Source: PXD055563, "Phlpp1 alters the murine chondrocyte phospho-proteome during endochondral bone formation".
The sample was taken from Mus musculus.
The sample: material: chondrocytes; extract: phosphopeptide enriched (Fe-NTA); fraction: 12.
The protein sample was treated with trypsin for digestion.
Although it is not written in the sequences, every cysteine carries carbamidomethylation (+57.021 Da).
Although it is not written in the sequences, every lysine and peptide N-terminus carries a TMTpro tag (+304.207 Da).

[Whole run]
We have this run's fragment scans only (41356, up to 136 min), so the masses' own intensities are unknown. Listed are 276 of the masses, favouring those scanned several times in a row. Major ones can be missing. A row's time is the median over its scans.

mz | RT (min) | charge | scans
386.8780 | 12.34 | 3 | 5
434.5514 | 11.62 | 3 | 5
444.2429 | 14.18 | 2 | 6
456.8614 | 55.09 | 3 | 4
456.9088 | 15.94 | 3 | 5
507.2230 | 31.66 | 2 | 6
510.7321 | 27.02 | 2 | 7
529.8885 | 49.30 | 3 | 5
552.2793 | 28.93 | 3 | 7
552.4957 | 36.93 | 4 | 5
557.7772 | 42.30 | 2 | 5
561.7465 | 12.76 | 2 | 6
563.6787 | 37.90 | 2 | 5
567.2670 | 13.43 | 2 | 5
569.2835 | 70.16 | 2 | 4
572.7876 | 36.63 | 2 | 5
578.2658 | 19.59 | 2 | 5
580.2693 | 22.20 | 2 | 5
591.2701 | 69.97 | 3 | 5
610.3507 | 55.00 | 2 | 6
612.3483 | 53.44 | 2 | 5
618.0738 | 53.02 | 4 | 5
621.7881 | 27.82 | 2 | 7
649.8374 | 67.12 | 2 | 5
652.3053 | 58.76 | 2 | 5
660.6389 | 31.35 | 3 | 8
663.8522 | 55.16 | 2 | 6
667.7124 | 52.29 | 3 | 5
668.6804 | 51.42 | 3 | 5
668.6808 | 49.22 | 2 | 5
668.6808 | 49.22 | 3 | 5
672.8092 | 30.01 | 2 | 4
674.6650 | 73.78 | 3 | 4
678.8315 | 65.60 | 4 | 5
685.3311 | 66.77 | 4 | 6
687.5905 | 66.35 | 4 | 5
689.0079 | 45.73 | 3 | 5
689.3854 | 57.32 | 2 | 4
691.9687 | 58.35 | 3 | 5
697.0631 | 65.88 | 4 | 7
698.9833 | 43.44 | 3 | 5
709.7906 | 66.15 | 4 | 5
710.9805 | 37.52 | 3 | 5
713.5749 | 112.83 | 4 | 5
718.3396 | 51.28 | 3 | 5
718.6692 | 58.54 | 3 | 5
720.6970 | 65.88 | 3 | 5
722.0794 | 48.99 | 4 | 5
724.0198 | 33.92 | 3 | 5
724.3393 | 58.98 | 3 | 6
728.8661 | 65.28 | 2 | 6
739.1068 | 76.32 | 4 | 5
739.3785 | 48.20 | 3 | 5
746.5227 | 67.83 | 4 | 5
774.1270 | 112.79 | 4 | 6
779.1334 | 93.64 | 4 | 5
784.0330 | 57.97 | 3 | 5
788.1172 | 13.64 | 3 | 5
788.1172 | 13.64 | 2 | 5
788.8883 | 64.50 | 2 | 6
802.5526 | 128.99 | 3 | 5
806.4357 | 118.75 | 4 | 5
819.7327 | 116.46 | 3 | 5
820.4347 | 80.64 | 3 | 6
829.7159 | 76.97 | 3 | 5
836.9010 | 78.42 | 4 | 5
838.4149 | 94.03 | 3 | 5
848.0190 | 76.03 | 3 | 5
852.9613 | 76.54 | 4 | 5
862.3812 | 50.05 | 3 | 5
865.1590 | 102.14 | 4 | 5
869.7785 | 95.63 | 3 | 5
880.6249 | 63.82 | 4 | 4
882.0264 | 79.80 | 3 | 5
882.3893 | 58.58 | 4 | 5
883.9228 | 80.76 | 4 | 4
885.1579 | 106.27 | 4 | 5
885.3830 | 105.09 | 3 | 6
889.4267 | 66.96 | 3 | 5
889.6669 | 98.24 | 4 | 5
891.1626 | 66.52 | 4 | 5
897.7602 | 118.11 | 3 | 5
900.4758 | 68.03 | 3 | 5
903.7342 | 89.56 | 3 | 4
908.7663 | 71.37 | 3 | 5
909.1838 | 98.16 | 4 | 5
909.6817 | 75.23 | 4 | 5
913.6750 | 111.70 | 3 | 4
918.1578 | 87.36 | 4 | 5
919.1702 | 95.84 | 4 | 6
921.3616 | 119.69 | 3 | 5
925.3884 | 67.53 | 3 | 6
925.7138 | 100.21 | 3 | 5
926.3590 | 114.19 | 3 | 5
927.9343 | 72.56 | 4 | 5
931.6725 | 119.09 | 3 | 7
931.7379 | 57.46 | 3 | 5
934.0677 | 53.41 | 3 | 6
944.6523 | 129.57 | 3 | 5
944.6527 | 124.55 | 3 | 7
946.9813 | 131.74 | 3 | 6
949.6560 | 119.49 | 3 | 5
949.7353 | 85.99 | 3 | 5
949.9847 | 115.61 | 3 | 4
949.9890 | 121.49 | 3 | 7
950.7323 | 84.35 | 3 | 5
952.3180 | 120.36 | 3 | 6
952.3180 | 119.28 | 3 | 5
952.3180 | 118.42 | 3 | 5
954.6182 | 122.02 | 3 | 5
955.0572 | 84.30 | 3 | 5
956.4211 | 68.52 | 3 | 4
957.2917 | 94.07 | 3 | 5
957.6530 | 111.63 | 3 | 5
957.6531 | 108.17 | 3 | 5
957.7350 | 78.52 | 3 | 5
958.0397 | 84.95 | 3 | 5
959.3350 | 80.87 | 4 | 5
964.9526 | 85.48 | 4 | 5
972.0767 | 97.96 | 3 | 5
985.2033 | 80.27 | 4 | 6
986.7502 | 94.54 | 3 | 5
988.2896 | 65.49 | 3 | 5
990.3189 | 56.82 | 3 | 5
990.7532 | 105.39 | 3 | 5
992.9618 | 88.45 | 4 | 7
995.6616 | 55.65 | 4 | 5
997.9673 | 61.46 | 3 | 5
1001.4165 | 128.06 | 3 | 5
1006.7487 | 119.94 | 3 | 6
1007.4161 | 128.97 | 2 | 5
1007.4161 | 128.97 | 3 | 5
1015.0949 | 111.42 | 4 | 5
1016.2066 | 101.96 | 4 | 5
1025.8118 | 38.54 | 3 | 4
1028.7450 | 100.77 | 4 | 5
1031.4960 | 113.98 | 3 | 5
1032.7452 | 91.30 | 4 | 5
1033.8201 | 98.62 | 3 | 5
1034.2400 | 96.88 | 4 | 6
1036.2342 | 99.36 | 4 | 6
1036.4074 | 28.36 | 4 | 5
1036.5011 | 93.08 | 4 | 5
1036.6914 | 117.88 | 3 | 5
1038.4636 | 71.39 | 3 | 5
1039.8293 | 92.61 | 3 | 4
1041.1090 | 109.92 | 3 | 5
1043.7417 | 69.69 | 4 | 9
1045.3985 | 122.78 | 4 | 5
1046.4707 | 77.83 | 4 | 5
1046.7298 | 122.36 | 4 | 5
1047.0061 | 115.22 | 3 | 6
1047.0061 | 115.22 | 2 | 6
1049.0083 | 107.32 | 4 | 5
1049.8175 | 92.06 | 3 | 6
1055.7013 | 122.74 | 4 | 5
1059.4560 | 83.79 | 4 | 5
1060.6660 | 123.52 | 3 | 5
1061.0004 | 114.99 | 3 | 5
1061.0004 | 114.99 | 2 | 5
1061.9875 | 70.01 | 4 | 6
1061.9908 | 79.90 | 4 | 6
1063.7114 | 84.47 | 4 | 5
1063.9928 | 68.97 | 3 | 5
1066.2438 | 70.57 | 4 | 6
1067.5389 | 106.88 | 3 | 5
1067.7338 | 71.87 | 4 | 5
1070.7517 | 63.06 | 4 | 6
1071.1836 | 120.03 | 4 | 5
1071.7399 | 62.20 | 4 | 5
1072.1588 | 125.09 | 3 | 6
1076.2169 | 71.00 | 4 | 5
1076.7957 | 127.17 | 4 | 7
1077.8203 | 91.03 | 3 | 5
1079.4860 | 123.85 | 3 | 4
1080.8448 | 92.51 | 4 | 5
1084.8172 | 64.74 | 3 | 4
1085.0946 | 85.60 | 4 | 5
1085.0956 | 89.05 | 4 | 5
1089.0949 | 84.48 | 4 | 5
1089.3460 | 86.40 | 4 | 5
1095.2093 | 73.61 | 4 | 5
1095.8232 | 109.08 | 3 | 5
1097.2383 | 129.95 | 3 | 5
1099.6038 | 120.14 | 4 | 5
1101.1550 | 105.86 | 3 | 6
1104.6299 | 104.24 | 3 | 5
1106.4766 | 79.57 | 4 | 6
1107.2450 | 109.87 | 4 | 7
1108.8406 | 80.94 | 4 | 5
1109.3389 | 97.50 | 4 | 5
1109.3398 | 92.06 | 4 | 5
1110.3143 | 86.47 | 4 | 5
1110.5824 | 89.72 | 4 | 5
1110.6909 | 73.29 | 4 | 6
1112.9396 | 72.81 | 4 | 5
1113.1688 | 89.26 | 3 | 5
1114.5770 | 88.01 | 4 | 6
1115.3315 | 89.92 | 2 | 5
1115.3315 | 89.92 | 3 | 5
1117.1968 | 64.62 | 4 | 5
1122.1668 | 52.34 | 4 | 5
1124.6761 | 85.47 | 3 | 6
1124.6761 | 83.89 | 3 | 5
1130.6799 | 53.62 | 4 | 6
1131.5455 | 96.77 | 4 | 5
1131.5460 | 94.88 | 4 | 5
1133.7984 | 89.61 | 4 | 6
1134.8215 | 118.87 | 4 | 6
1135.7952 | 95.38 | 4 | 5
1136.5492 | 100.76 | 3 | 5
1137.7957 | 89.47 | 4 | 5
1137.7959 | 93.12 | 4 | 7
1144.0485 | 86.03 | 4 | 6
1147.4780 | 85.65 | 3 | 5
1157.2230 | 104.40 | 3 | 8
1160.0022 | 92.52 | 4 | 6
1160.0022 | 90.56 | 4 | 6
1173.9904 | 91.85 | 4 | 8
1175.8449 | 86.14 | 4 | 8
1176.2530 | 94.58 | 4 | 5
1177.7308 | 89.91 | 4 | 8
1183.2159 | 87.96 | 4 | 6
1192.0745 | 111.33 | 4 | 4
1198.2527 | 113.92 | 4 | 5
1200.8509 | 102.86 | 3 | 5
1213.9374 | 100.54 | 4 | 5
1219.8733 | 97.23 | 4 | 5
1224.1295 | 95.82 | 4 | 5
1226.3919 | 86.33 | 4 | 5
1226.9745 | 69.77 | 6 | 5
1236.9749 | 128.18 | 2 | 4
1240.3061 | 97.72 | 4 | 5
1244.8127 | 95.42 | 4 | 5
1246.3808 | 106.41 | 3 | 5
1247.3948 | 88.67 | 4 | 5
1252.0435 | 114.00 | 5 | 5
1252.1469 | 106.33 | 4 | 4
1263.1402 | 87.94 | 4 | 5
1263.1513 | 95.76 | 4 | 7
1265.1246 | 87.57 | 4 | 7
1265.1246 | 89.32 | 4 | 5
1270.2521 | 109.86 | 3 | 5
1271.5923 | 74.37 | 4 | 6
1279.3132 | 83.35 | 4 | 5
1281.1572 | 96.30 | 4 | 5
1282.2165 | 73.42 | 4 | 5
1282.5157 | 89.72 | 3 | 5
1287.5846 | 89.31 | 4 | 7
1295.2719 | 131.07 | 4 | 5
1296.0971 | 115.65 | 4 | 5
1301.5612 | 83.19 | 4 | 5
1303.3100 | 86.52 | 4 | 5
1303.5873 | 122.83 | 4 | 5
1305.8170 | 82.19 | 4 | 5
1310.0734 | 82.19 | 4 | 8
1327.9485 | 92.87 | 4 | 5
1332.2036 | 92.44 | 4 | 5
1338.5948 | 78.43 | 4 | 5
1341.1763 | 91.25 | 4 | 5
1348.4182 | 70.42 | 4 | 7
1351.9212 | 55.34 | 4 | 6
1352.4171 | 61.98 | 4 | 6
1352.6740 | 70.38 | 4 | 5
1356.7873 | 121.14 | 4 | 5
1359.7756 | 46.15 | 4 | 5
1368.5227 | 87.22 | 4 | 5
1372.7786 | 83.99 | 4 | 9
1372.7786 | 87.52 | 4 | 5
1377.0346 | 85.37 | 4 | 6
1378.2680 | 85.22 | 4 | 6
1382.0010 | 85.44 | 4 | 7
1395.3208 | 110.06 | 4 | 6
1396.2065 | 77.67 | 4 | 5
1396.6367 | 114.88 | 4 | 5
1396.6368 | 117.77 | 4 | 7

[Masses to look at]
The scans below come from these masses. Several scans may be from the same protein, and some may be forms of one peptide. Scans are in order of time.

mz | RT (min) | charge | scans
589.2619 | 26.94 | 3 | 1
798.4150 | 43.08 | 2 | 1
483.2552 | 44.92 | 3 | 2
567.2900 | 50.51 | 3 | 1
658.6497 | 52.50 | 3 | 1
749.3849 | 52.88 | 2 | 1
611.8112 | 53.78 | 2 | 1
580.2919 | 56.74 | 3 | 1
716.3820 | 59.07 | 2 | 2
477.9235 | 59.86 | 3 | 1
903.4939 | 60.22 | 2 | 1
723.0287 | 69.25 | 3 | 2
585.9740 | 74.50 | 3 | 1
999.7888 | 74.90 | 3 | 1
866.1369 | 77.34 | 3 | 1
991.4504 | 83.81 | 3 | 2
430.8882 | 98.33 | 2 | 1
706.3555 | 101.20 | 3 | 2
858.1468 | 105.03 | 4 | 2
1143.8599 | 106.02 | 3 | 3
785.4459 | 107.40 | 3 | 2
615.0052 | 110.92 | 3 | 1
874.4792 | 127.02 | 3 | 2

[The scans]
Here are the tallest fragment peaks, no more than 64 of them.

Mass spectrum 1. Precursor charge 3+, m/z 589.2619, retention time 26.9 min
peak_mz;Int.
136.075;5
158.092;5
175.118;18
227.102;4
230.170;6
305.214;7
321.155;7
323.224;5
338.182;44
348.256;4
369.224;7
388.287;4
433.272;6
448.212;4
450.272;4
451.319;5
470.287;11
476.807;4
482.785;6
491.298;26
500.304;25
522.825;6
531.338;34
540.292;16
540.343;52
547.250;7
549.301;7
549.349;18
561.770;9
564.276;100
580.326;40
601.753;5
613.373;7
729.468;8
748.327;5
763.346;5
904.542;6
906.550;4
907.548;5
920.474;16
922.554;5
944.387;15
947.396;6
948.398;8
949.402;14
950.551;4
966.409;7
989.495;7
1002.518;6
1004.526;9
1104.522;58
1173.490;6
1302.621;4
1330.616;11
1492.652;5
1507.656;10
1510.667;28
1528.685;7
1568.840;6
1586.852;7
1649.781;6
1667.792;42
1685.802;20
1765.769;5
Suggested sequence: QSREDS[Phospho]DPEYR
Confidence in the match: 98%
Ions assigned: y4+ at 564.276; b7-H3PO4+ at 1104.522; y2+ at 338.182; y1+ at 175.118; b5+ at 920.474; b9-H3PO4+ at 1330.616; y4-NH3+ at 547.250; tag ion at 305.214; y2-NH3+ at 321.155; b6-H3PO4+ at 989.495; b1+ at 433.272; p+ at 1765.769; y6-H3PO4+ at 748.327; y1-NH3+ at 158.092; b7++ at 601.753; imm. Y at 136.075

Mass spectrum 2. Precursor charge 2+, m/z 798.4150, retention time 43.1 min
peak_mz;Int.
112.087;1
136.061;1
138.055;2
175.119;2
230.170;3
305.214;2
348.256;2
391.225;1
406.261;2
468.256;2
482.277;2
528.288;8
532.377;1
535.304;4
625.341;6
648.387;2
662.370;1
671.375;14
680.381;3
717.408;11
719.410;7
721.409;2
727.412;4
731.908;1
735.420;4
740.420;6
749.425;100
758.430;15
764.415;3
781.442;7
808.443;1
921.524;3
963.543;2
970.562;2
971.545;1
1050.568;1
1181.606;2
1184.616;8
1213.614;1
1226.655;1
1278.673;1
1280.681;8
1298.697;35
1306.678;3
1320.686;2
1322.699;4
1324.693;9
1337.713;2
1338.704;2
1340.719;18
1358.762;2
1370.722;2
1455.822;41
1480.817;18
Suggested sequence: TELS[Phospho]PRPGAAGR
Confidence in the match: 99%
Ions assigned: p-H3PO4++ at 749.425; b4-H3PO4+ at 717.408; y6+ at 528.288; y8+ at 781.442; b2+ at 535.304; y8-NH3+ at 764.415; b3+ at 648.387; y10-H3PO4+ at 963.543; b1+ at 406.261; y10-H3PO4++ at 482.277; b6-H3PO4+ at 970.562; tag ion at 305.214; y1+ at 175.119; b11-H3PO4++ at 662.370; y8++ at 391.225; imm. R-NH3 at 112.087

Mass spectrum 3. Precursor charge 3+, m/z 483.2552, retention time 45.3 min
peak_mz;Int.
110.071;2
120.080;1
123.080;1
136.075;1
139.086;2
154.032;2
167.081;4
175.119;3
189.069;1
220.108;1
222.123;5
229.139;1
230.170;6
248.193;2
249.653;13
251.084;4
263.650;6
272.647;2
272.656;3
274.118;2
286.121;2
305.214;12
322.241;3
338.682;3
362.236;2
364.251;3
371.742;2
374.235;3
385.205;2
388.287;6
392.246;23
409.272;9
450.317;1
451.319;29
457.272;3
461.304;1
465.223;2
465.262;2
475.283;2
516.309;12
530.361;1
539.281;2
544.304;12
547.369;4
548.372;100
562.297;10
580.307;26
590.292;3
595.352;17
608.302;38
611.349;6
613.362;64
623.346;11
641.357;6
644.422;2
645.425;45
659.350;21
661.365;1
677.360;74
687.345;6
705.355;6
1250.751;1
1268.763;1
Suggested sequence: SM[Oxidation]S[Phospho]PPPK
Confidence in the match: 99%
Ions assigned: y2+ at 548.372; y3+ at 645.425; b3-H3PO4+ at 608.302; y1+ at 451.319; b1+ at 392.246; tag ion at 305.214; b4-H3PO4+ at 705.355; a1+ at 364.251; y4++ at 371.742; b2-CH4SO+ at 475.283; b2+ at 539.281; y2-H2O+ at 530.361

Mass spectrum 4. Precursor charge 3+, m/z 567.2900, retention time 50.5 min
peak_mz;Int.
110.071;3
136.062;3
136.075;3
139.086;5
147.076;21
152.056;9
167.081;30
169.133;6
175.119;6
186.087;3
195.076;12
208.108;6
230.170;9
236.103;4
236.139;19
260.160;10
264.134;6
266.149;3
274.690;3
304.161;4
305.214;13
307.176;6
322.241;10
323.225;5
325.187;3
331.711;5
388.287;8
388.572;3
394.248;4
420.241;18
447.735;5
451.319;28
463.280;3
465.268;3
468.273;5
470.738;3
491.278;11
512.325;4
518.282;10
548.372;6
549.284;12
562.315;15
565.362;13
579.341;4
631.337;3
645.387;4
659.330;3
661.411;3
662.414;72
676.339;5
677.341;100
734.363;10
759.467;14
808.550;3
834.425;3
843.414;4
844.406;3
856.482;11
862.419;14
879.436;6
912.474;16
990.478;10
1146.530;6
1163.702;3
Suggested sequence: DAADPS[Phospho]PPNK
Confidence in the match: 99%
Ions assigned: b4+ at 677.341; y3+ at 662.414; y1+ at 451.319; b1+ at 420.241; b3+ at 562.315; y4+ at 759.467; y2+ at 565.362; tag ion at 305.214; b2+ at 491.278; y3++ at 331.711; y3-NH3+ at 645.387; b6-H3PO4+ at 843.414; a2+ at 463.280; b4-H2O+ at 659.330

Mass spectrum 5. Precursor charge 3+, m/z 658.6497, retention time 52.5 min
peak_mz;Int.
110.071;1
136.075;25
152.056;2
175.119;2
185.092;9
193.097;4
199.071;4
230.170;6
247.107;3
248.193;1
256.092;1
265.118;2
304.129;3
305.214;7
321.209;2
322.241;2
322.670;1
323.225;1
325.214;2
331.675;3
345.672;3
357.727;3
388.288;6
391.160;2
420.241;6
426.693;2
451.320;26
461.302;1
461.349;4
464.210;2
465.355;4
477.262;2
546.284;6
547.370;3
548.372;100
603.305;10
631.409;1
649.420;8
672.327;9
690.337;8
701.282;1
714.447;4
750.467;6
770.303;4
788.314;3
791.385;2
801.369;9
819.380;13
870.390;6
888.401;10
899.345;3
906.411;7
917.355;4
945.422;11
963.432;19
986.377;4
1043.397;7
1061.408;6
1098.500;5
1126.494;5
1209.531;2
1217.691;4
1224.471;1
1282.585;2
Suggested sequence: DGS[Phospho]GSESGYTTPK
Confidence in the match: 99%
Ions assigned: y2+ at 548.372; y1+ at 451.320; imm. Y at 136.075; b8-H3PO4+ at 963.432; b6-H3PO4+ at 819.380; b4-H3PO4+ at 603.305; b5-H3PO4+ at 690.337; y3+ at 649.420; b7-H3PO4+ at 906.411; tag ion at 305.214; b8-H2O+ at 1043.397; b3-H3PO4+ at 546.284; y4+ at 750.467; b1+ at 420.241; b8+ at 1061.408; b9-H3PO4+ at 1126.494; b6+ at 917.355; b5-H2O+ at 770.303; b7-H2O+ at 986.377; internal YT-H2O at 247.107; b6-H2O+ at 899.345; b5+ at 788.314; b2+ at 477.262; y3++ at 325.214; internal YT at 265.118; b9+ at 1224.471; b4+ at 701.282; y3-H2O+ at 631.409

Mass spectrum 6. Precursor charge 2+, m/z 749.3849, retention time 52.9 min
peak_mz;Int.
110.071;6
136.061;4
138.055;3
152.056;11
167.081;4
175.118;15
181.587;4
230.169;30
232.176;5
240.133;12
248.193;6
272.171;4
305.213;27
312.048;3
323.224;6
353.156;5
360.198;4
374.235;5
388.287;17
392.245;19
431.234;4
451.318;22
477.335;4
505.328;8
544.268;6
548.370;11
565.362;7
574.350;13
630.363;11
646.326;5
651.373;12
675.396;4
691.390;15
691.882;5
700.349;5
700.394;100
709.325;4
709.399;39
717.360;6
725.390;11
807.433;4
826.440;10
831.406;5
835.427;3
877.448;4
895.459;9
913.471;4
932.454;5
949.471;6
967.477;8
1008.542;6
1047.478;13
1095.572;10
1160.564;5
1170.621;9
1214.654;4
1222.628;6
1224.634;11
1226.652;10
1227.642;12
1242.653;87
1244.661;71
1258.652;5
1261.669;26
Suggested sequence: SLS[Phospho]TCNK
Confidence in the match: 99%
Ions assigned: p-H3PO4++ at 700.394; tag ion at 305.213; y1+ at 451.318; b1+ at 392.245; b3-H3PO4+ at 574.350; y3+ at 725.390; y4+ at 826.440; y5-H3PO4+ at 895.459; b2+ at 505.328; y2+ at 565.362; y6-H3PO4+ at 1008.542; b6-H3PO4+ at 949.471; b4-H3PO4+ at 675.396; a2+ at 477.335; b5-H3PO4+ at 835.427

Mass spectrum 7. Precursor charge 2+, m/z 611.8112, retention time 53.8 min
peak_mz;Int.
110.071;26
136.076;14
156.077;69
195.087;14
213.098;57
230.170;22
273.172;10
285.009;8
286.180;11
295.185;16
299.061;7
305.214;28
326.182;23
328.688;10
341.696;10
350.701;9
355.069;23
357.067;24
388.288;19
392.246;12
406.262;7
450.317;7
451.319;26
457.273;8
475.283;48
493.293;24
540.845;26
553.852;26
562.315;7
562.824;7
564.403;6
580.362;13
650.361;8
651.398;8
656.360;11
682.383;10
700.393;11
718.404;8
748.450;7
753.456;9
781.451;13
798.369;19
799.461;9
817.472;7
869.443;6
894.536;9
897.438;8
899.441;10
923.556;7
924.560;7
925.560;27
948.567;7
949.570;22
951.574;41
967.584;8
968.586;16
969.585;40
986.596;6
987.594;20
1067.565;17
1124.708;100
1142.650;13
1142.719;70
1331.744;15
Suggested sequence: TS[Phospho]PQVLGH
Confidence in the match: 99%
Ions assigned: y1+ at 156.077; y2+ at 213.098; b2-H3PO4+ at 475.283; tag ion at 305.214; imm. H at 110.071; y3+ at 326.182; b4+ at 798.369; y2-H2O+ at 195.087; b4-H3PO4+ at 700.393; b5-H3PO4+ at 799.461; b5+ at 897.438; y6+ at 650.361; b1+ at 406.262; p-H3PO4++ at 562.824; a5+ at 869.443

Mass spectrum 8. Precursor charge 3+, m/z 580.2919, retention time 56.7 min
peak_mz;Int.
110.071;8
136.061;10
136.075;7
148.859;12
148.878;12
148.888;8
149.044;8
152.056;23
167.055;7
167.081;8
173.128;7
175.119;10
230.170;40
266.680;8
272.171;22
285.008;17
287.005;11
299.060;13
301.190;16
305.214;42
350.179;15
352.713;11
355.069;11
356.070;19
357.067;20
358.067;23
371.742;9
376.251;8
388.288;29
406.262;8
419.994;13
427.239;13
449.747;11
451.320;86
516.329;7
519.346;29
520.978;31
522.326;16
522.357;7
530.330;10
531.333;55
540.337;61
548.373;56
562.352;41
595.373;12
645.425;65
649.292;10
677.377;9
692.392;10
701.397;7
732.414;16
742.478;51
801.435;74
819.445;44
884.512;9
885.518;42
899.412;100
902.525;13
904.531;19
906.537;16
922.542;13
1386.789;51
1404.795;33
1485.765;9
Compared with scan 3, this peptide measures about 291.11 Da heavier. Shared peaks include scan 3's y1+, y2+, y3+ and y4++.
Suggested sequence: ARS[Phospho]MS[Phospho]PPPK
Confidence in the match: 99%
Ions assigned: b5-H3PO4+ at 899.412; y1+ at 451.320; y3+ at 645.425; y2+ at 548.373; y4+ at 742.478; tag ion at 305.214; b4-H3PO4+ at 732.414; b3-H3PO4++ at 301.190; b3++ at 350.179; y4++ at 371.742; b1+ at 376.251; b2++ at 266.680

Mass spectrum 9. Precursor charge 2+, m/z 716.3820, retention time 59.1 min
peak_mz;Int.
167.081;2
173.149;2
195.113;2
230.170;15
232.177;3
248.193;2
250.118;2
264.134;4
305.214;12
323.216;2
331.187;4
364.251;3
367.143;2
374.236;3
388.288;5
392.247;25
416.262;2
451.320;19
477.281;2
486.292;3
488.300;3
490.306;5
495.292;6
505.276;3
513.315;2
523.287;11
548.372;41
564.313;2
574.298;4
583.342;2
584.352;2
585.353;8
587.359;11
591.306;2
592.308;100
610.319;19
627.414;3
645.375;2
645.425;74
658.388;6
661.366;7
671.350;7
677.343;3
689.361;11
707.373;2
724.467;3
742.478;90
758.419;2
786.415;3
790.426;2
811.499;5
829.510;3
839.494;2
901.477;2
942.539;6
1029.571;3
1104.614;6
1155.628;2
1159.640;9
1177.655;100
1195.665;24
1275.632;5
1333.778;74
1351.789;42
Relative to scan 3, the neutral mass is about 15.99 Da lighter. Recurring here: that scan's b1+, y1+, y2+ and y3+. Shifted by that mass: scan 3's b2+ to 523.287.
Suggested sequence: SMS[Phospho]PPPK
Confidence in the match: 99%
Ions assigned: b3-H3PO4+ at 592.308; y4+ at 742.478; y3+ at 645.425; y2+ at 548.372; b1+ at 392.247; y1+ at 451.320; tag ion at 305.214; b2+ at 523.287; b4-H3PO4+ at 689.361; y6-H3PO4+ at 942.539; a2+ at 495.292; y5-H3PO4+ at 811.499; b2-H2O+ at 505.276; a1+ at 364.251; y4-H2O+ at 724.467; y3-H2O+ at 627.414; b5-H3PO4+ at 786.415; internal PP at 195.113; p-H2O++ at 707.373

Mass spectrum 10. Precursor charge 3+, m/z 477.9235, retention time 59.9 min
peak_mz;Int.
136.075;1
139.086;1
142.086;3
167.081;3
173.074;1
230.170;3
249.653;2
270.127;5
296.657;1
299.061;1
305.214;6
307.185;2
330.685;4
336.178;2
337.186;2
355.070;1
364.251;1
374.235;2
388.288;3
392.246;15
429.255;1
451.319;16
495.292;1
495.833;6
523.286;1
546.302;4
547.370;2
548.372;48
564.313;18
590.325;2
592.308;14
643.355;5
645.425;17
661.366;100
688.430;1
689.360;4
Same neutral mass as scan 9, in a different charge state. Recurring here: scan 9's b1+, b2+, y1+, y2+ and y3+.
Suggested sequence: SMS[Phospho]PPPK
Confidence in the match: 99%
Ions assigned: y2+ at 548.372; y3+ at 645.425; y1+ at 451.319; b1+ at 392.246; b3-H3PO4+ at 592.308; tag ion at 305.214; b4-H3PO4+ at 689.360; a1+ at 364.251; b2+ at 523.286; a2+ at 495.292

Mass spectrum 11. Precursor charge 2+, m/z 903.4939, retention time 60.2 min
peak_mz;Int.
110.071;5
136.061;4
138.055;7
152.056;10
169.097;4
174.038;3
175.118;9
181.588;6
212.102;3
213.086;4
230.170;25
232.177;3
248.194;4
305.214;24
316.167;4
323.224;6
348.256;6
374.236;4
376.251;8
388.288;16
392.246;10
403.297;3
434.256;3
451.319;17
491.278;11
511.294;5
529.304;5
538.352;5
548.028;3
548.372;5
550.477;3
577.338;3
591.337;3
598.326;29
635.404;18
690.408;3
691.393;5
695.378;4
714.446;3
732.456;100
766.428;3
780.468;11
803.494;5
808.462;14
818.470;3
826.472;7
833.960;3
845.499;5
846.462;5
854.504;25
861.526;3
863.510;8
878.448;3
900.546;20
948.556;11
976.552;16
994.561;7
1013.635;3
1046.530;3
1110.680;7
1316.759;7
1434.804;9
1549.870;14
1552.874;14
Suggested sequence: SHS[Phospho]PLPAPPSK
Confidence in the match: 99%
Ions assigned: y4+ at 732.456; b3-H3PO4+ at 598.326; p-H3PO4++ at 854.504; tag ion at 305.214; y6+ at 900.546; y3+ at 635.404; y1+ at 451.319; b7-H3PO4+ at 976.552; b5-H3PO4+ at 808.462; b1+ at 392.246; y8+ at 1110.680; y10-H3PO4+ at 1316.759; b2+ at 529.304; y5+ at 803.494; imm. H at 110.071; y2+ at 538.352; b2-H2O+ at 511.294; b4-H3PO4+ at 695.378; internal PA at 169.097; y7+ at 1013.635; y4-H2O+ at 714.446

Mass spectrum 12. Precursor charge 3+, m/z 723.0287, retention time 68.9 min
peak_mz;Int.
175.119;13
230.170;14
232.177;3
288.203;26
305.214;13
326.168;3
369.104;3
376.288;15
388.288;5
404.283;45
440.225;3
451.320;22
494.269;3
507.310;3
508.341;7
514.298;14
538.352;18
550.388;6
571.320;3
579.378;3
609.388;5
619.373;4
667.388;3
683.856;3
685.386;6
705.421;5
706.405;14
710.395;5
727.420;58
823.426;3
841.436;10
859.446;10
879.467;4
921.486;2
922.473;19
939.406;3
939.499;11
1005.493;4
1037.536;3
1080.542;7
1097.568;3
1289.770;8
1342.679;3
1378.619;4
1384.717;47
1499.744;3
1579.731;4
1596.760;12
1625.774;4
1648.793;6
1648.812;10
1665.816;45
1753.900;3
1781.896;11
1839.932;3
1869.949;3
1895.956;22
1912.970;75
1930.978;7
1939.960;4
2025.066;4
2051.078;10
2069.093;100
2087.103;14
Suggested sequence: VPS[Phospho]DSSLGTPDGRPELR
Confidence in the match: 75%
Next best: VPSDS[Phospho]SLGTPDGRPELR, 15%; VPSDSS[Phospho]LGTPDGRPELR, 5%
Positional isomers that this scan does not fully resolve.
Ions assigned (best match): y6+ at 727.420; y13+ at 1384.717; y16-H3PO4+ at 1665.816; b1+ at 404.283; y2+ at 288.203; y8-NH3+ at 922.473; a1+ at 376.288; y4+ at 514.298; tag ion at 305.214; y1+ at 175.119; b15-H3PO4+ at 1781.896; y8+ at 939.499; b6-H3PO4+ at 859.446; y10-NH3+ at 1080.542; b4-H3PO4+ at 685.386; y6-NH3+ at 710.395; b11-H3PO4+ at 1342.679; b6-H2O+ at 939.406; y13-H2O++ at 683.856; internal GRPE at 440.225; y14+ at 1499.744; y10+ at 1097.568; y8-H2O+ at 921.486

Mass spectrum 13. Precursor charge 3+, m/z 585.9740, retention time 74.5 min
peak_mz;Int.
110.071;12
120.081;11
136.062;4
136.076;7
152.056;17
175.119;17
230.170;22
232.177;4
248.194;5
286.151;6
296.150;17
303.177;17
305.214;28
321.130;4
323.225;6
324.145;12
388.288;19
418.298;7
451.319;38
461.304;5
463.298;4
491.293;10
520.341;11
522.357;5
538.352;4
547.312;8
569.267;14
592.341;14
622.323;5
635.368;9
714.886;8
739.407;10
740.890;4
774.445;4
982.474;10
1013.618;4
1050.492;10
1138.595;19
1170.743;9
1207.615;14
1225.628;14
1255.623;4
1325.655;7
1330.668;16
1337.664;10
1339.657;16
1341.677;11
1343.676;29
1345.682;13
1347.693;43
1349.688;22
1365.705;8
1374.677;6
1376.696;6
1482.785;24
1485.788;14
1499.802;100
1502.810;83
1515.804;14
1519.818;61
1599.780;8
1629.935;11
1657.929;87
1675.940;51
Suggested sequence: WTFQRDS[Phospho]K
Confidence in the match: 90%
Ions assigned: y1+ at 451.319; tag ion at 305.214; b6+ at 1138.595; b2+ at 592.341; b7-H3PO4+ at 1207.615; imm. F at 120.081; y2-H3PO4+ at 520.341; b3+ at 739.407; b1+ at 491.293; y3-H3PO4+ at 635.368; a1+ at 463.298

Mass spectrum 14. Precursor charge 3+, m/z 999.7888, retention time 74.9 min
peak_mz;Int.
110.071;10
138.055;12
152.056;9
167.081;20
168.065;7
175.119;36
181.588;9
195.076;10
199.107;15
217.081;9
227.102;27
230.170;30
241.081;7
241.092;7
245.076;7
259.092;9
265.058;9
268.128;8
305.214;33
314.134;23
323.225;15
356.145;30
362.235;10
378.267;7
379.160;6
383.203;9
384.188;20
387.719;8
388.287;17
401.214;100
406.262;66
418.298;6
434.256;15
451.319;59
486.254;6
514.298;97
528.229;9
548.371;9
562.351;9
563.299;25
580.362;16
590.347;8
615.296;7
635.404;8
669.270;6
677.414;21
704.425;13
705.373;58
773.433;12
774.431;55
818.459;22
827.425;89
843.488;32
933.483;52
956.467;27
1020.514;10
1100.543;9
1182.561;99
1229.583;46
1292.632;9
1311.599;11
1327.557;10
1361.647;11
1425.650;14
Suggested sequence: TPSDLDSTGNS[Phospho]LNEPEEPTDIPER
Confidence in the match: 70%
Next best: TPSDLDST[Phospho]GNSLNEPEEPTDIPER, 25%
Positional isomers that this scan does not fully resolve.
Ions assigned (best match): y3+ at 401.214; y10+ at 1182.561; y4+ at 514.298; y7+ at 827.425; b1+ at 406.262; b4+ at 705.373; b6+ at 933.483; y1+ at 175.119; tag ion at 305.214; internal EPE at 356.145; y8+ at 956.467; internal EP at 227.102; internal PTD at 314.134; b5+ at 818.459; y3-NH3+ at 384.188; internal PT at 199.107; y12+ at 1425.650; b11-H3PO4+ at 1361.647; y11+ at 1311.599; b7+ at 1020.514; b10+ at 1292.632; internal TD at 217.081; y3-H2O+ at 383.203; a3+ at 562.351; internal PSDLD at 528.229; internal EE at 259.092; b3+ at 590.347; internal EE-H2O at 241.081; a1+ at 378.267; internal PEEPTD at 669.270

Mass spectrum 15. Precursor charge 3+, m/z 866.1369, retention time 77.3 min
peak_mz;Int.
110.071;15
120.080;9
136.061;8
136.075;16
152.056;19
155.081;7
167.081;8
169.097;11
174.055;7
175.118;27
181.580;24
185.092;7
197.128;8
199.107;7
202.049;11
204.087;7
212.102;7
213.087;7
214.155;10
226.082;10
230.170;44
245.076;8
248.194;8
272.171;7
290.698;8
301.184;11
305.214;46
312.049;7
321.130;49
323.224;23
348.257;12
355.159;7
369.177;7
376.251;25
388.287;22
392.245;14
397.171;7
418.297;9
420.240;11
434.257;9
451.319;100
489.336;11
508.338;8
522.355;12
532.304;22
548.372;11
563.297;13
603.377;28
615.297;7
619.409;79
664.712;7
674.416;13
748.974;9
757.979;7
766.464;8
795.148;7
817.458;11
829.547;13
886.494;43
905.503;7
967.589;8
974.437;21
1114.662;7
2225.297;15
Suggested sequence: ALNAET[Phospho]PKSS[Phospho]PLPAK
Confidence in the match: 85%
Next best: ALNAET[Phospho]PKS[Phospho]SPLPAK, 15%
Positional isomers that this scan does not fully resolve.
Ions assigned (best match): y1+ at 451.319; y3+ at 619.409; tag ion at 305.214; b6-H3PO4+ at 886.494; b3+ at 603.377; b1+ at 376.251; b4+ at 674.416; y5+ at 829.547; y2+ at 522.355; a1+ at 348.257; b2+ at 489.336; y9-H3PO4++ at 757.979

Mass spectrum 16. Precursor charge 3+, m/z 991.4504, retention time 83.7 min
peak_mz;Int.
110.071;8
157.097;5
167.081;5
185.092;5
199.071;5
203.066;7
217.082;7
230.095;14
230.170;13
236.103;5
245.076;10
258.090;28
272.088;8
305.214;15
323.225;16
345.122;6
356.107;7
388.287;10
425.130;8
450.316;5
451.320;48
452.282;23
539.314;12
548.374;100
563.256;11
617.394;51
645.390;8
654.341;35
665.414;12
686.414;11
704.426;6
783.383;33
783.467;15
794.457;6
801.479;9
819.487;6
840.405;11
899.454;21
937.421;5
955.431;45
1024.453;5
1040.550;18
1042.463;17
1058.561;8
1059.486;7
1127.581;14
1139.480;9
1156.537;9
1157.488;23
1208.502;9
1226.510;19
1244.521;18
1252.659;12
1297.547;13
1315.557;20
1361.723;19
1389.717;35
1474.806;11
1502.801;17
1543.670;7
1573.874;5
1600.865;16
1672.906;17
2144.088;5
Suggested sequence: FSDEGDSDSALDSVSPCPSS[Phospho]PK
Confidence in the match: 98%
Ions assigned: y2+ at 548.374; y3-H3PO4+ at 617.394; y1+ at 451.320; b6+ at 955.431; b3+ at 654.341; b4+ at 783.383; internal PC at 258.090; b1+ at 452.282; b8+ at 1157.488; y5+ at 899.454; b10+ at 1315.557; b9-H2O+ at 1226.510; b9+ at 1244.521; b7+ at 1042.463; tag ion at 305.214; internal PC-CO at 230.095; b10-H2O+ at 1297.547; b2+ at 539.314; b5+ at 840.405; internal DE at 245.076; y20-H2O++ at 1208.502; b8-H2O+ at 1139.480; y7+ at 1156.537; y5-H3PO4+ at 801.479; y7-H3PO4+ at 1058.561; b12+ at 1543.670; y6+ at 1059.486; internal SD at 203.066; internal DE-CO at 217.082; y4-H3PO4+ at 704.426; internal SPC at 345.122; b7-H2O+ at 1024.453; b6-H2O+ at 937.421; internal SP at 185.092; internal SP-CO at 157.097; internal SP-H2O at 167.081

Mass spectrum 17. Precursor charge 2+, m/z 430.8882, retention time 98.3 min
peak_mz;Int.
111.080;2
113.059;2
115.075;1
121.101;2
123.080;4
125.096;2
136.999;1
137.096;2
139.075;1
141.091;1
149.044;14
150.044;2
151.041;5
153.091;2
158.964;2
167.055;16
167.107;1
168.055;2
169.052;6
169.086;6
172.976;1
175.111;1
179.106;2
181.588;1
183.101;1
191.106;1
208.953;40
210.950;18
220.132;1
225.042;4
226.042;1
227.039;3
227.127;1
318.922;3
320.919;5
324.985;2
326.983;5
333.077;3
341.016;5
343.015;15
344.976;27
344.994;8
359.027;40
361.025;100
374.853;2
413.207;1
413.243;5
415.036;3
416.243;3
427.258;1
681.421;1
Suggested sequence: unknown

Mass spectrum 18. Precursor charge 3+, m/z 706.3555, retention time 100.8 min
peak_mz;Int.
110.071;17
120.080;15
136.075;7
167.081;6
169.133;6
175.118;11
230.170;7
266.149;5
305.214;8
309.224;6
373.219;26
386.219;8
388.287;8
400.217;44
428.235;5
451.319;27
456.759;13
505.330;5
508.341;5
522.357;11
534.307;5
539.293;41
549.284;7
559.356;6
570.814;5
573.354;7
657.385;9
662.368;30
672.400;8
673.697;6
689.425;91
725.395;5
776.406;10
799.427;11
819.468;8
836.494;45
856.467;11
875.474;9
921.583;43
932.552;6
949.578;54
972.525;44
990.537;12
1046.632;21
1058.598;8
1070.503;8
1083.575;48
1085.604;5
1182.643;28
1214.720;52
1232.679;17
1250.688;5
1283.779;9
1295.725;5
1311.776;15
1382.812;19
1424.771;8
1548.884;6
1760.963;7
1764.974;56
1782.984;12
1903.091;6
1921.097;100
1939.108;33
Suggested sequence: RIDFIPVS[Phospho]PAPS[Phospho]PTR
Confidence in the match: 99%
Ions assigned: b3+ at 689.425; b5+ at 949.578; b8-H3PO4+ at 1214.720; b4+ at 836.494; a5+ at 921.583; y5-H3PO4+ at 539.293; y3+ at 373.219; b6+ at 1046.632; b10-H3PO4+ at 1382.812; imm. F at 120.080; b9-H3PO4+ at 1311.776; y1+ at 175.118; tag ion at 305.214; b3-NH3+ at 672.400; b4-NH3+ at 819.468; y10-H3PO4+ at 1070.503; b7++ at 573.354; p-H3PO4+++ at 673.697; b5-NH3+ at 932.552; internal PAP at 266.149

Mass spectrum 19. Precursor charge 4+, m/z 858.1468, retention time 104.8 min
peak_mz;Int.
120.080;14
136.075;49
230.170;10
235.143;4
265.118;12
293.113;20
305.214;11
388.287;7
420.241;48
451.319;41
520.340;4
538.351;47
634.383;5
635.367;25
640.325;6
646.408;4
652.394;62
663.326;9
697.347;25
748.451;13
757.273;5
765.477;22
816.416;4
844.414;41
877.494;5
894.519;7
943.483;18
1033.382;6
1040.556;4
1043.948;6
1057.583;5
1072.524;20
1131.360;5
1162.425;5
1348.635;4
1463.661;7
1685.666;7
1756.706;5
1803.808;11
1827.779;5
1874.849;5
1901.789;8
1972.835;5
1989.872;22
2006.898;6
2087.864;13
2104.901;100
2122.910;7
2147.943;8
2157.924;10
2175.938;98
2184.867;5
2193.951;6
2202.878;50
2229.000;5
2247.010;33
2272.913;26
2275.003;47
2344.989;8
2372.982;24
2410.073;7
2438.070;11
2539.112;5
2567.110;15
Suggested sequence: N[Deamidated]GY[Phospho]GFVEFEDSRDADDAVYELNSK
Confidence in the match: 90%
Ions assigned: y3+ at 652.394; b16+ at 2202.878; imm. Y at 136.075; b1+ at 420.241; y2+ at 538.351; y1+ at 451.319; y3-NH3+ at 635.367; b18+ at 2372.982; y4+ at 765.477; internal YE at 293.113; imm. F at 120.080; b15+ at 2087.864; y4-NH3+ at 748.451; internal YE-CO at 265.118; tag ion at 305.214; b13+ at 1901.789; a18+ at 2344.989; y5+ at 894.519; y5-NH3+ at 877.494; y6+ at 1057.583; b14+ at 1972.835; b16-H2O+ at 2184.867; y3-H2O+ at 634.383; y2-H2O+ at 520.340; y6-NH3+ at 1040.556

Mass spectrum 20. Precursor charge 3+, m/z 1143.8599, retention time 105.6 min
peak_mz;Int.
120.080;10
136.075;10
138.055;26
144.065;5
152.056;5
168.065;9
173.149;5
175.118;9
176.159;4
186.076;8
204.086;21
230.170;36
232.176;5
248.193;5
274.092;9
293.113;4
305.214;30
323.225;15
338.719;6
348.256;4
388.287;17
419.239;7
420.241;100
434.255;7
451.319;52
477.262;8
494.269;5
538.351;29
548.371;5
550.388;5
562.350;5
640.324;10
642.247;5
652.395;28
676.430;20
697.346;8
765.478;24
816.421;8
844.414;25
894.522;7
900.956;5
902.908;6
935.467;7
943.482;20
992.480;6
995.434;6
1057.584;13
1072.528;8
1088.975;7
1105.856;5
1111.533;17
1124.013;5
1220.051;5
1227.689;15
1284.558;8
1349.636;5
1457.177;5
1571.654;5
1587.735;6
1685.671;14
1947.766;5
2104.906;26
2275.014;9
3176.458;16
The same neutral mass as scan 19, in a different charge state. Shared peaks include that scan's b1+, y1+, y2+, y3+, y4+, y5+ and y6+.
Suggested sequence: N[Deamidated]GY[Phospho]GFVEFEDSRDADDAVYELNSK
Confidence in the match: 90%
Ions assigned: b1+ at 420.241; y1+ at 451.319; tag ion at 305.214; y2+ at 538.351; y3+ at 652.395; y4+ at 765.478; y8+ at 1227.689; y6+ at 1057.584; imm. F at 120.080; imm. Y at 136.075; b2+ at 477.262; y14-NH3++ at 935.467; y5+ at 894.522; y15-H2O++ at 992.480

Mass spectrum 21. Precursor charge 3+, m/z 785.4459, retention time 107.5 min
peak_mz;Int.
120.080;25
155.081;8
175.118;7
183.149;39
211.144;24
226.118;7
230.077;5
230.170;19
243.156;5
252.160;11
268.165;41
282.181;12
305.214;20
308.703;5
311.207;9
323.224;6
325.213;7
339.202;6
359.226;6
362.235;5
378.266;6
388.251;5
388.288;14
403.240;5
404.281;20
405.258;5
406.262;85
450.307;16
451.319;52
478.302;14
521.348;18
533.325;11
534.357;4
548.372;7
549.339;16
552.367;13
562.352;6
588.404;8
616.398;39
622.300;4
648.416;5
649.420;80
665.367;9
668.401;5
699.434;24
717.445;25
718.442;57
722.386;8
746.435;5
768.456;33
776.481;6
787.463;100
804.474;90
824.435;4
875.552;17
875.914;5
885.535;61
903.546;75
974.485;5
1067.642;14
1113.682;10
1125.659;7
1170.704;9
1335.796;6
Suggested sequence: TPITSVPLGPLASS[Phospho]PTK
Confidence in the match: 95%
Ions assigned: b5+ at 804.474; b1+ at 406.262; y3+ at 649.420; b6+ at 903.546; b6-H2O+ at 885.535; y4-H3PO4+ at 718.442; y1+ at 451.319; internal PLG at 268.165; b3+ at 616.398; internal PI-CO at 183.149; b4+ at 717.445; b4-H2O+ at 699.434; internal PI at 211.144; tag ion at 305.214; a6+ at 875.552; internal PLGPLA at 549.339; internal PLGPL at 478.302; y2+ at 552.367; internal PLA at 282.181; b8+ at 1113.682; b9+ at 1170.704; internal GP at 155.081; a3+ at 588.404; y3++ at 325.213; internal GPLA at 339.202; a1+ at 378.266; a5+ at 776.481; y5-H3PO4++ at 403.240; y6+ at 974.485; y2-H2O+ at 534.357

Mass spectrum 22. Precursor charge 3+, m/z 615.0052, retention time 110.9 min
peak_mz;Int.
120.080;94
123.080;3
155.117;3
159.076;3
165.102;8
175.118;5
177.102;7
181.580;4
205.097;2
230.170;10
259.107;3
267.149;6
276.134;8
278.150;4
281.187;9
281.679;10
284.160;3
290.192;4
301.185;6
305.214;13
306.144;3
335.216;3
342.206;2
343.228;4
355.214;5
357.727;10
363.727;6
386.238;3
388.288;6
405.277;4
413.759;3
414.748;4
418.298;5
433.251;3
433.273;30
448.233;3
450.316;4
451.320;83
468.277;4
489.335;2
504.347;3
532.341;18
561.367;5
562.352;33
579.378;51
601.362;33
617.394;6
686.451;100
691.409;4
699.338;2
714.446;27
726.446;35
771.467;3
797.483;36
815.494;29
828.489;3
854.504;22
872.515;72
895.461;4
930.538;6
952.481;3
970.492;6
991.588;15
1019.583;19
Suggested sequence: QVS[Phospho]ITGFFQK
Confidence in the match: 99%
Ions assigned: imm. F at 120.080; y1+ at 451.320; b6-H3PO4+ at 872.515; y2+ at 579.378; y3+ at 726.446; y2-NH3+ at 562.352; b3-H3PO4+ at 601.362; b1+ at 433.273; b5-H3PO4+ at 815.494; b4-H3PO4+ at 714.446; b7-H3PO4+ at 1019.583; b2+ at 532.341; tag ion at 305.214; y2-NH3++ at 281.679; internal FQ at 276.134; internal GF-CO at 177.102; b6+ at 970.492; y3++ at 363.727; y5+ at 930.538; y3-NH3++ at 355.214; y2-H2O+ at 561.367; b5-H2O+ at 895.461; a1+ at 405.277; y2++ at 290.192; internal TG at 159.076; b6-H2O+ at 952.481; internal TGF at 306.144; a2+ at 504.347; internal GF at 205.097; b3+ at 699.338

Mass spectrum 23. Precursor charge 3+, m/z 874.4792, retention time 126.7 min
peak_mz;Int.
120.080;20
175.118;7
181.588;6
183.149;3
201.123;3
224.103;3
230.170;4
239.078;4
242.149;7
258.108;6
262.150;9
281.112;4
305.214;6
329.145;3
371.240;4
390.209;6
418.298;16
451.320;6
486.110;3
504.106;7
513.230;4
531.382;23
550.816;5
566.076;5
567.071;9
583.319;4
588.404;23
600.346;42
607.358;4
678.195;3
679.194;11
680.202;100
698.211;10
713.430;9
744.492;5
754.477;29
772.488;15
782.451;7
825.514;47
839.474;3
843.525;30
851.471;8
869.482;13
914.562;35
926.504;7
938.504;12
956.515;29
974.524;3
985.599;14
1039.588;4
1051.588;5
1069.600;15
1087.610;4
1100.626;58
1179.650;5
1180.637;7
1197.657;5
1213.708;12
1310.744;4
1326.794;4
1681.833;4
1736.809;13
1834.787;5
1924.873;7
Suggested sequence: LLGPSAAADILQLSSS[Phospho]LPLQSR
Confidence in the match: 90%
Next best: LLGPSAAADILQLSS[Phospho]SLPLQSR, 10%
Positional isomers that this scan does not fully resolve.
Ions assigned (best match): b9+ at 1100.626; b6-H2O+ at 825.514; y5+ at 600.346; b7+ at 914.562; b6+ at 843.525; y9-H3PO4+ at 956.515; b5-H2O+ at 754.477; b3+ at 588.404; b2+ at 531.382; b1+ at 418.298; y10-H3PO4+ at 1069.600; b5+ at 772.488; b8+ at 985.599; y8-H3PO4+ at 869.482; b10+ at 1213.708; y2+ at 262.150; y6+ at 713.430; y7-H3PO4+ at 782.451; internal LQ at 242.149; y1+ at 175.118; tag ion at 305.214; internal AAD at 258.108; y3+ at 390.209; y11-H3PO4+ at 1197.657; a5+ at 744.492; y12-H3PO4+ at 1310.744; y5-NH3+ at 583.319; b11+ at 1326.794; internal PSAAAD at 513.230; internal LS at 201.123; internal AAAD at 329.145

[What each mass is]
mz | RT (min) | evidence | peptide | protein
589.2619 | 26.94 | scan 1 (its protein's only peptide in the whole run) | QSREDS[Phospho]DPEYR | Wdr7 (rests on one peptide)
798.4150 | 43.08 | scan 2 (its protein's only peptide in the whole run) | TELS[Phospho]PRPGAAGR | Eif2b4 (or a close relative) (rests on one peptide)
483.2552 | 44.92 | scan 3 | SM[Oxidation]S[Phospho]PPPK | Srsf6
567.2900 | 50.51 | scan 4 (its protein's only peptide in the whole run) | DAADPS[Phospho]PPNK | Wac (rests on one peptide)
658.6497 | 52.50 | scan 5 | DGS[Phospho]GSESGYTTPK | Nufip2
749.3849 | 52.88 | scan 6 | SLS[Phospho]TCNK | Dlc1
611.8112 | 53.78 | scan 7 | TS[Phospho]PQVLGH | Nufip2
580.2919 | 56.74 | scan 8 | ARS[Phospho]MS[Phospho]PPPK | Srsf6
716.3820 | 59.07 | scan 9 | SMS[Phospho]PPPK | Srsf6
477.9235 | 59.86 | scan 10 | SMS[Phospho]PPPK | Srsf6
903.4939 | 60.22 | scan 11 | SHS[Phospho]PLPAPPSK | Srsf6
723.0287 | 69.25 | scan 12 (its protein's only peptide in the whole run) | VPS[Phospho]DSSLGTPDGRPELR (site uncertain) | Trip10 (rests on one peptide)
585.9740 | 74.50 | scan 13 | WTFQRDS[Phospho]K | Dlc1
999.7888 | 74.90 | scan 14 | TPSDLDSTGNS[Phospho]LNEPEEPTDIPER (site uncertain) | Dlc1
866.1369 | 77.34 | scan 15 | ALNAET[Phospho]PKSS[Phospho]PLPAK (site uncertain) | Mepce
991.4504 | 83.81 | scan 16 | FSDEGDSDSALDSVSPCPSS[Phospho]PK | Dlc1
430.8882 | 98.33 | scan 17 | unknown | -
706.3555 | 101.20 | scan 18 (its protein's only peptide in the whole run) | RIDFIPVS[Phospho]PAPS[Phospho]PTR | Pabir1 (rests on one peptide)
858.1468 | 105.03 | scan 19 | N[Deamidated]GY[Phospho]GFVEFEDSRDADDAVYELNSK | Srsf6
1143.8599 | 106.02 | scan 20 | N[Deamidated]GY[Phospho]GFVEFEDSRDADDAVYELNSK | Srsf6
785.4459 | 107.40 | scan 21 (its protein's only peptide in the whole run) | TPITSVPLGPLASS[Phospho]PTK | Zfhx3 (rests on one peptide)
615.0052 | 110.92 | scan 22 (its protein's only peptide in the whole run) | QVS[Phospho]ITGFFQK | Pold3 (rests on one peptide)
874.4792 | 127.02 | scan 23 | LLGPSAAADILQLSSS[Phospho]LPLQSR (site uncertain) | Huwe1

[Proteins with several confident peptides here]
- Scans 3, 8, 9, 10, 11, 19 and 20: 4 peptides of Serine/arginine-rich splicing factor 6 (Srsf6, Q3TWW8). These scans cover residues 35-58 and 301-320 of its 339 residues.
- Scans 5 and 7: 2 peptides of FMR1-interacting protein NUFIP2 (Nufip2, Q5F2E7). These scans cover residues 211-223 and 569-576 of its 692 residues.
- Scans 6, 13, 14 and 16: 4 peptides of Rho GTPase-activating protein 7 (Dlc1, Q9R0Z9). These scans cover residues 101-108, 329-335, 491-512 and 524-547 of its 1092 residues.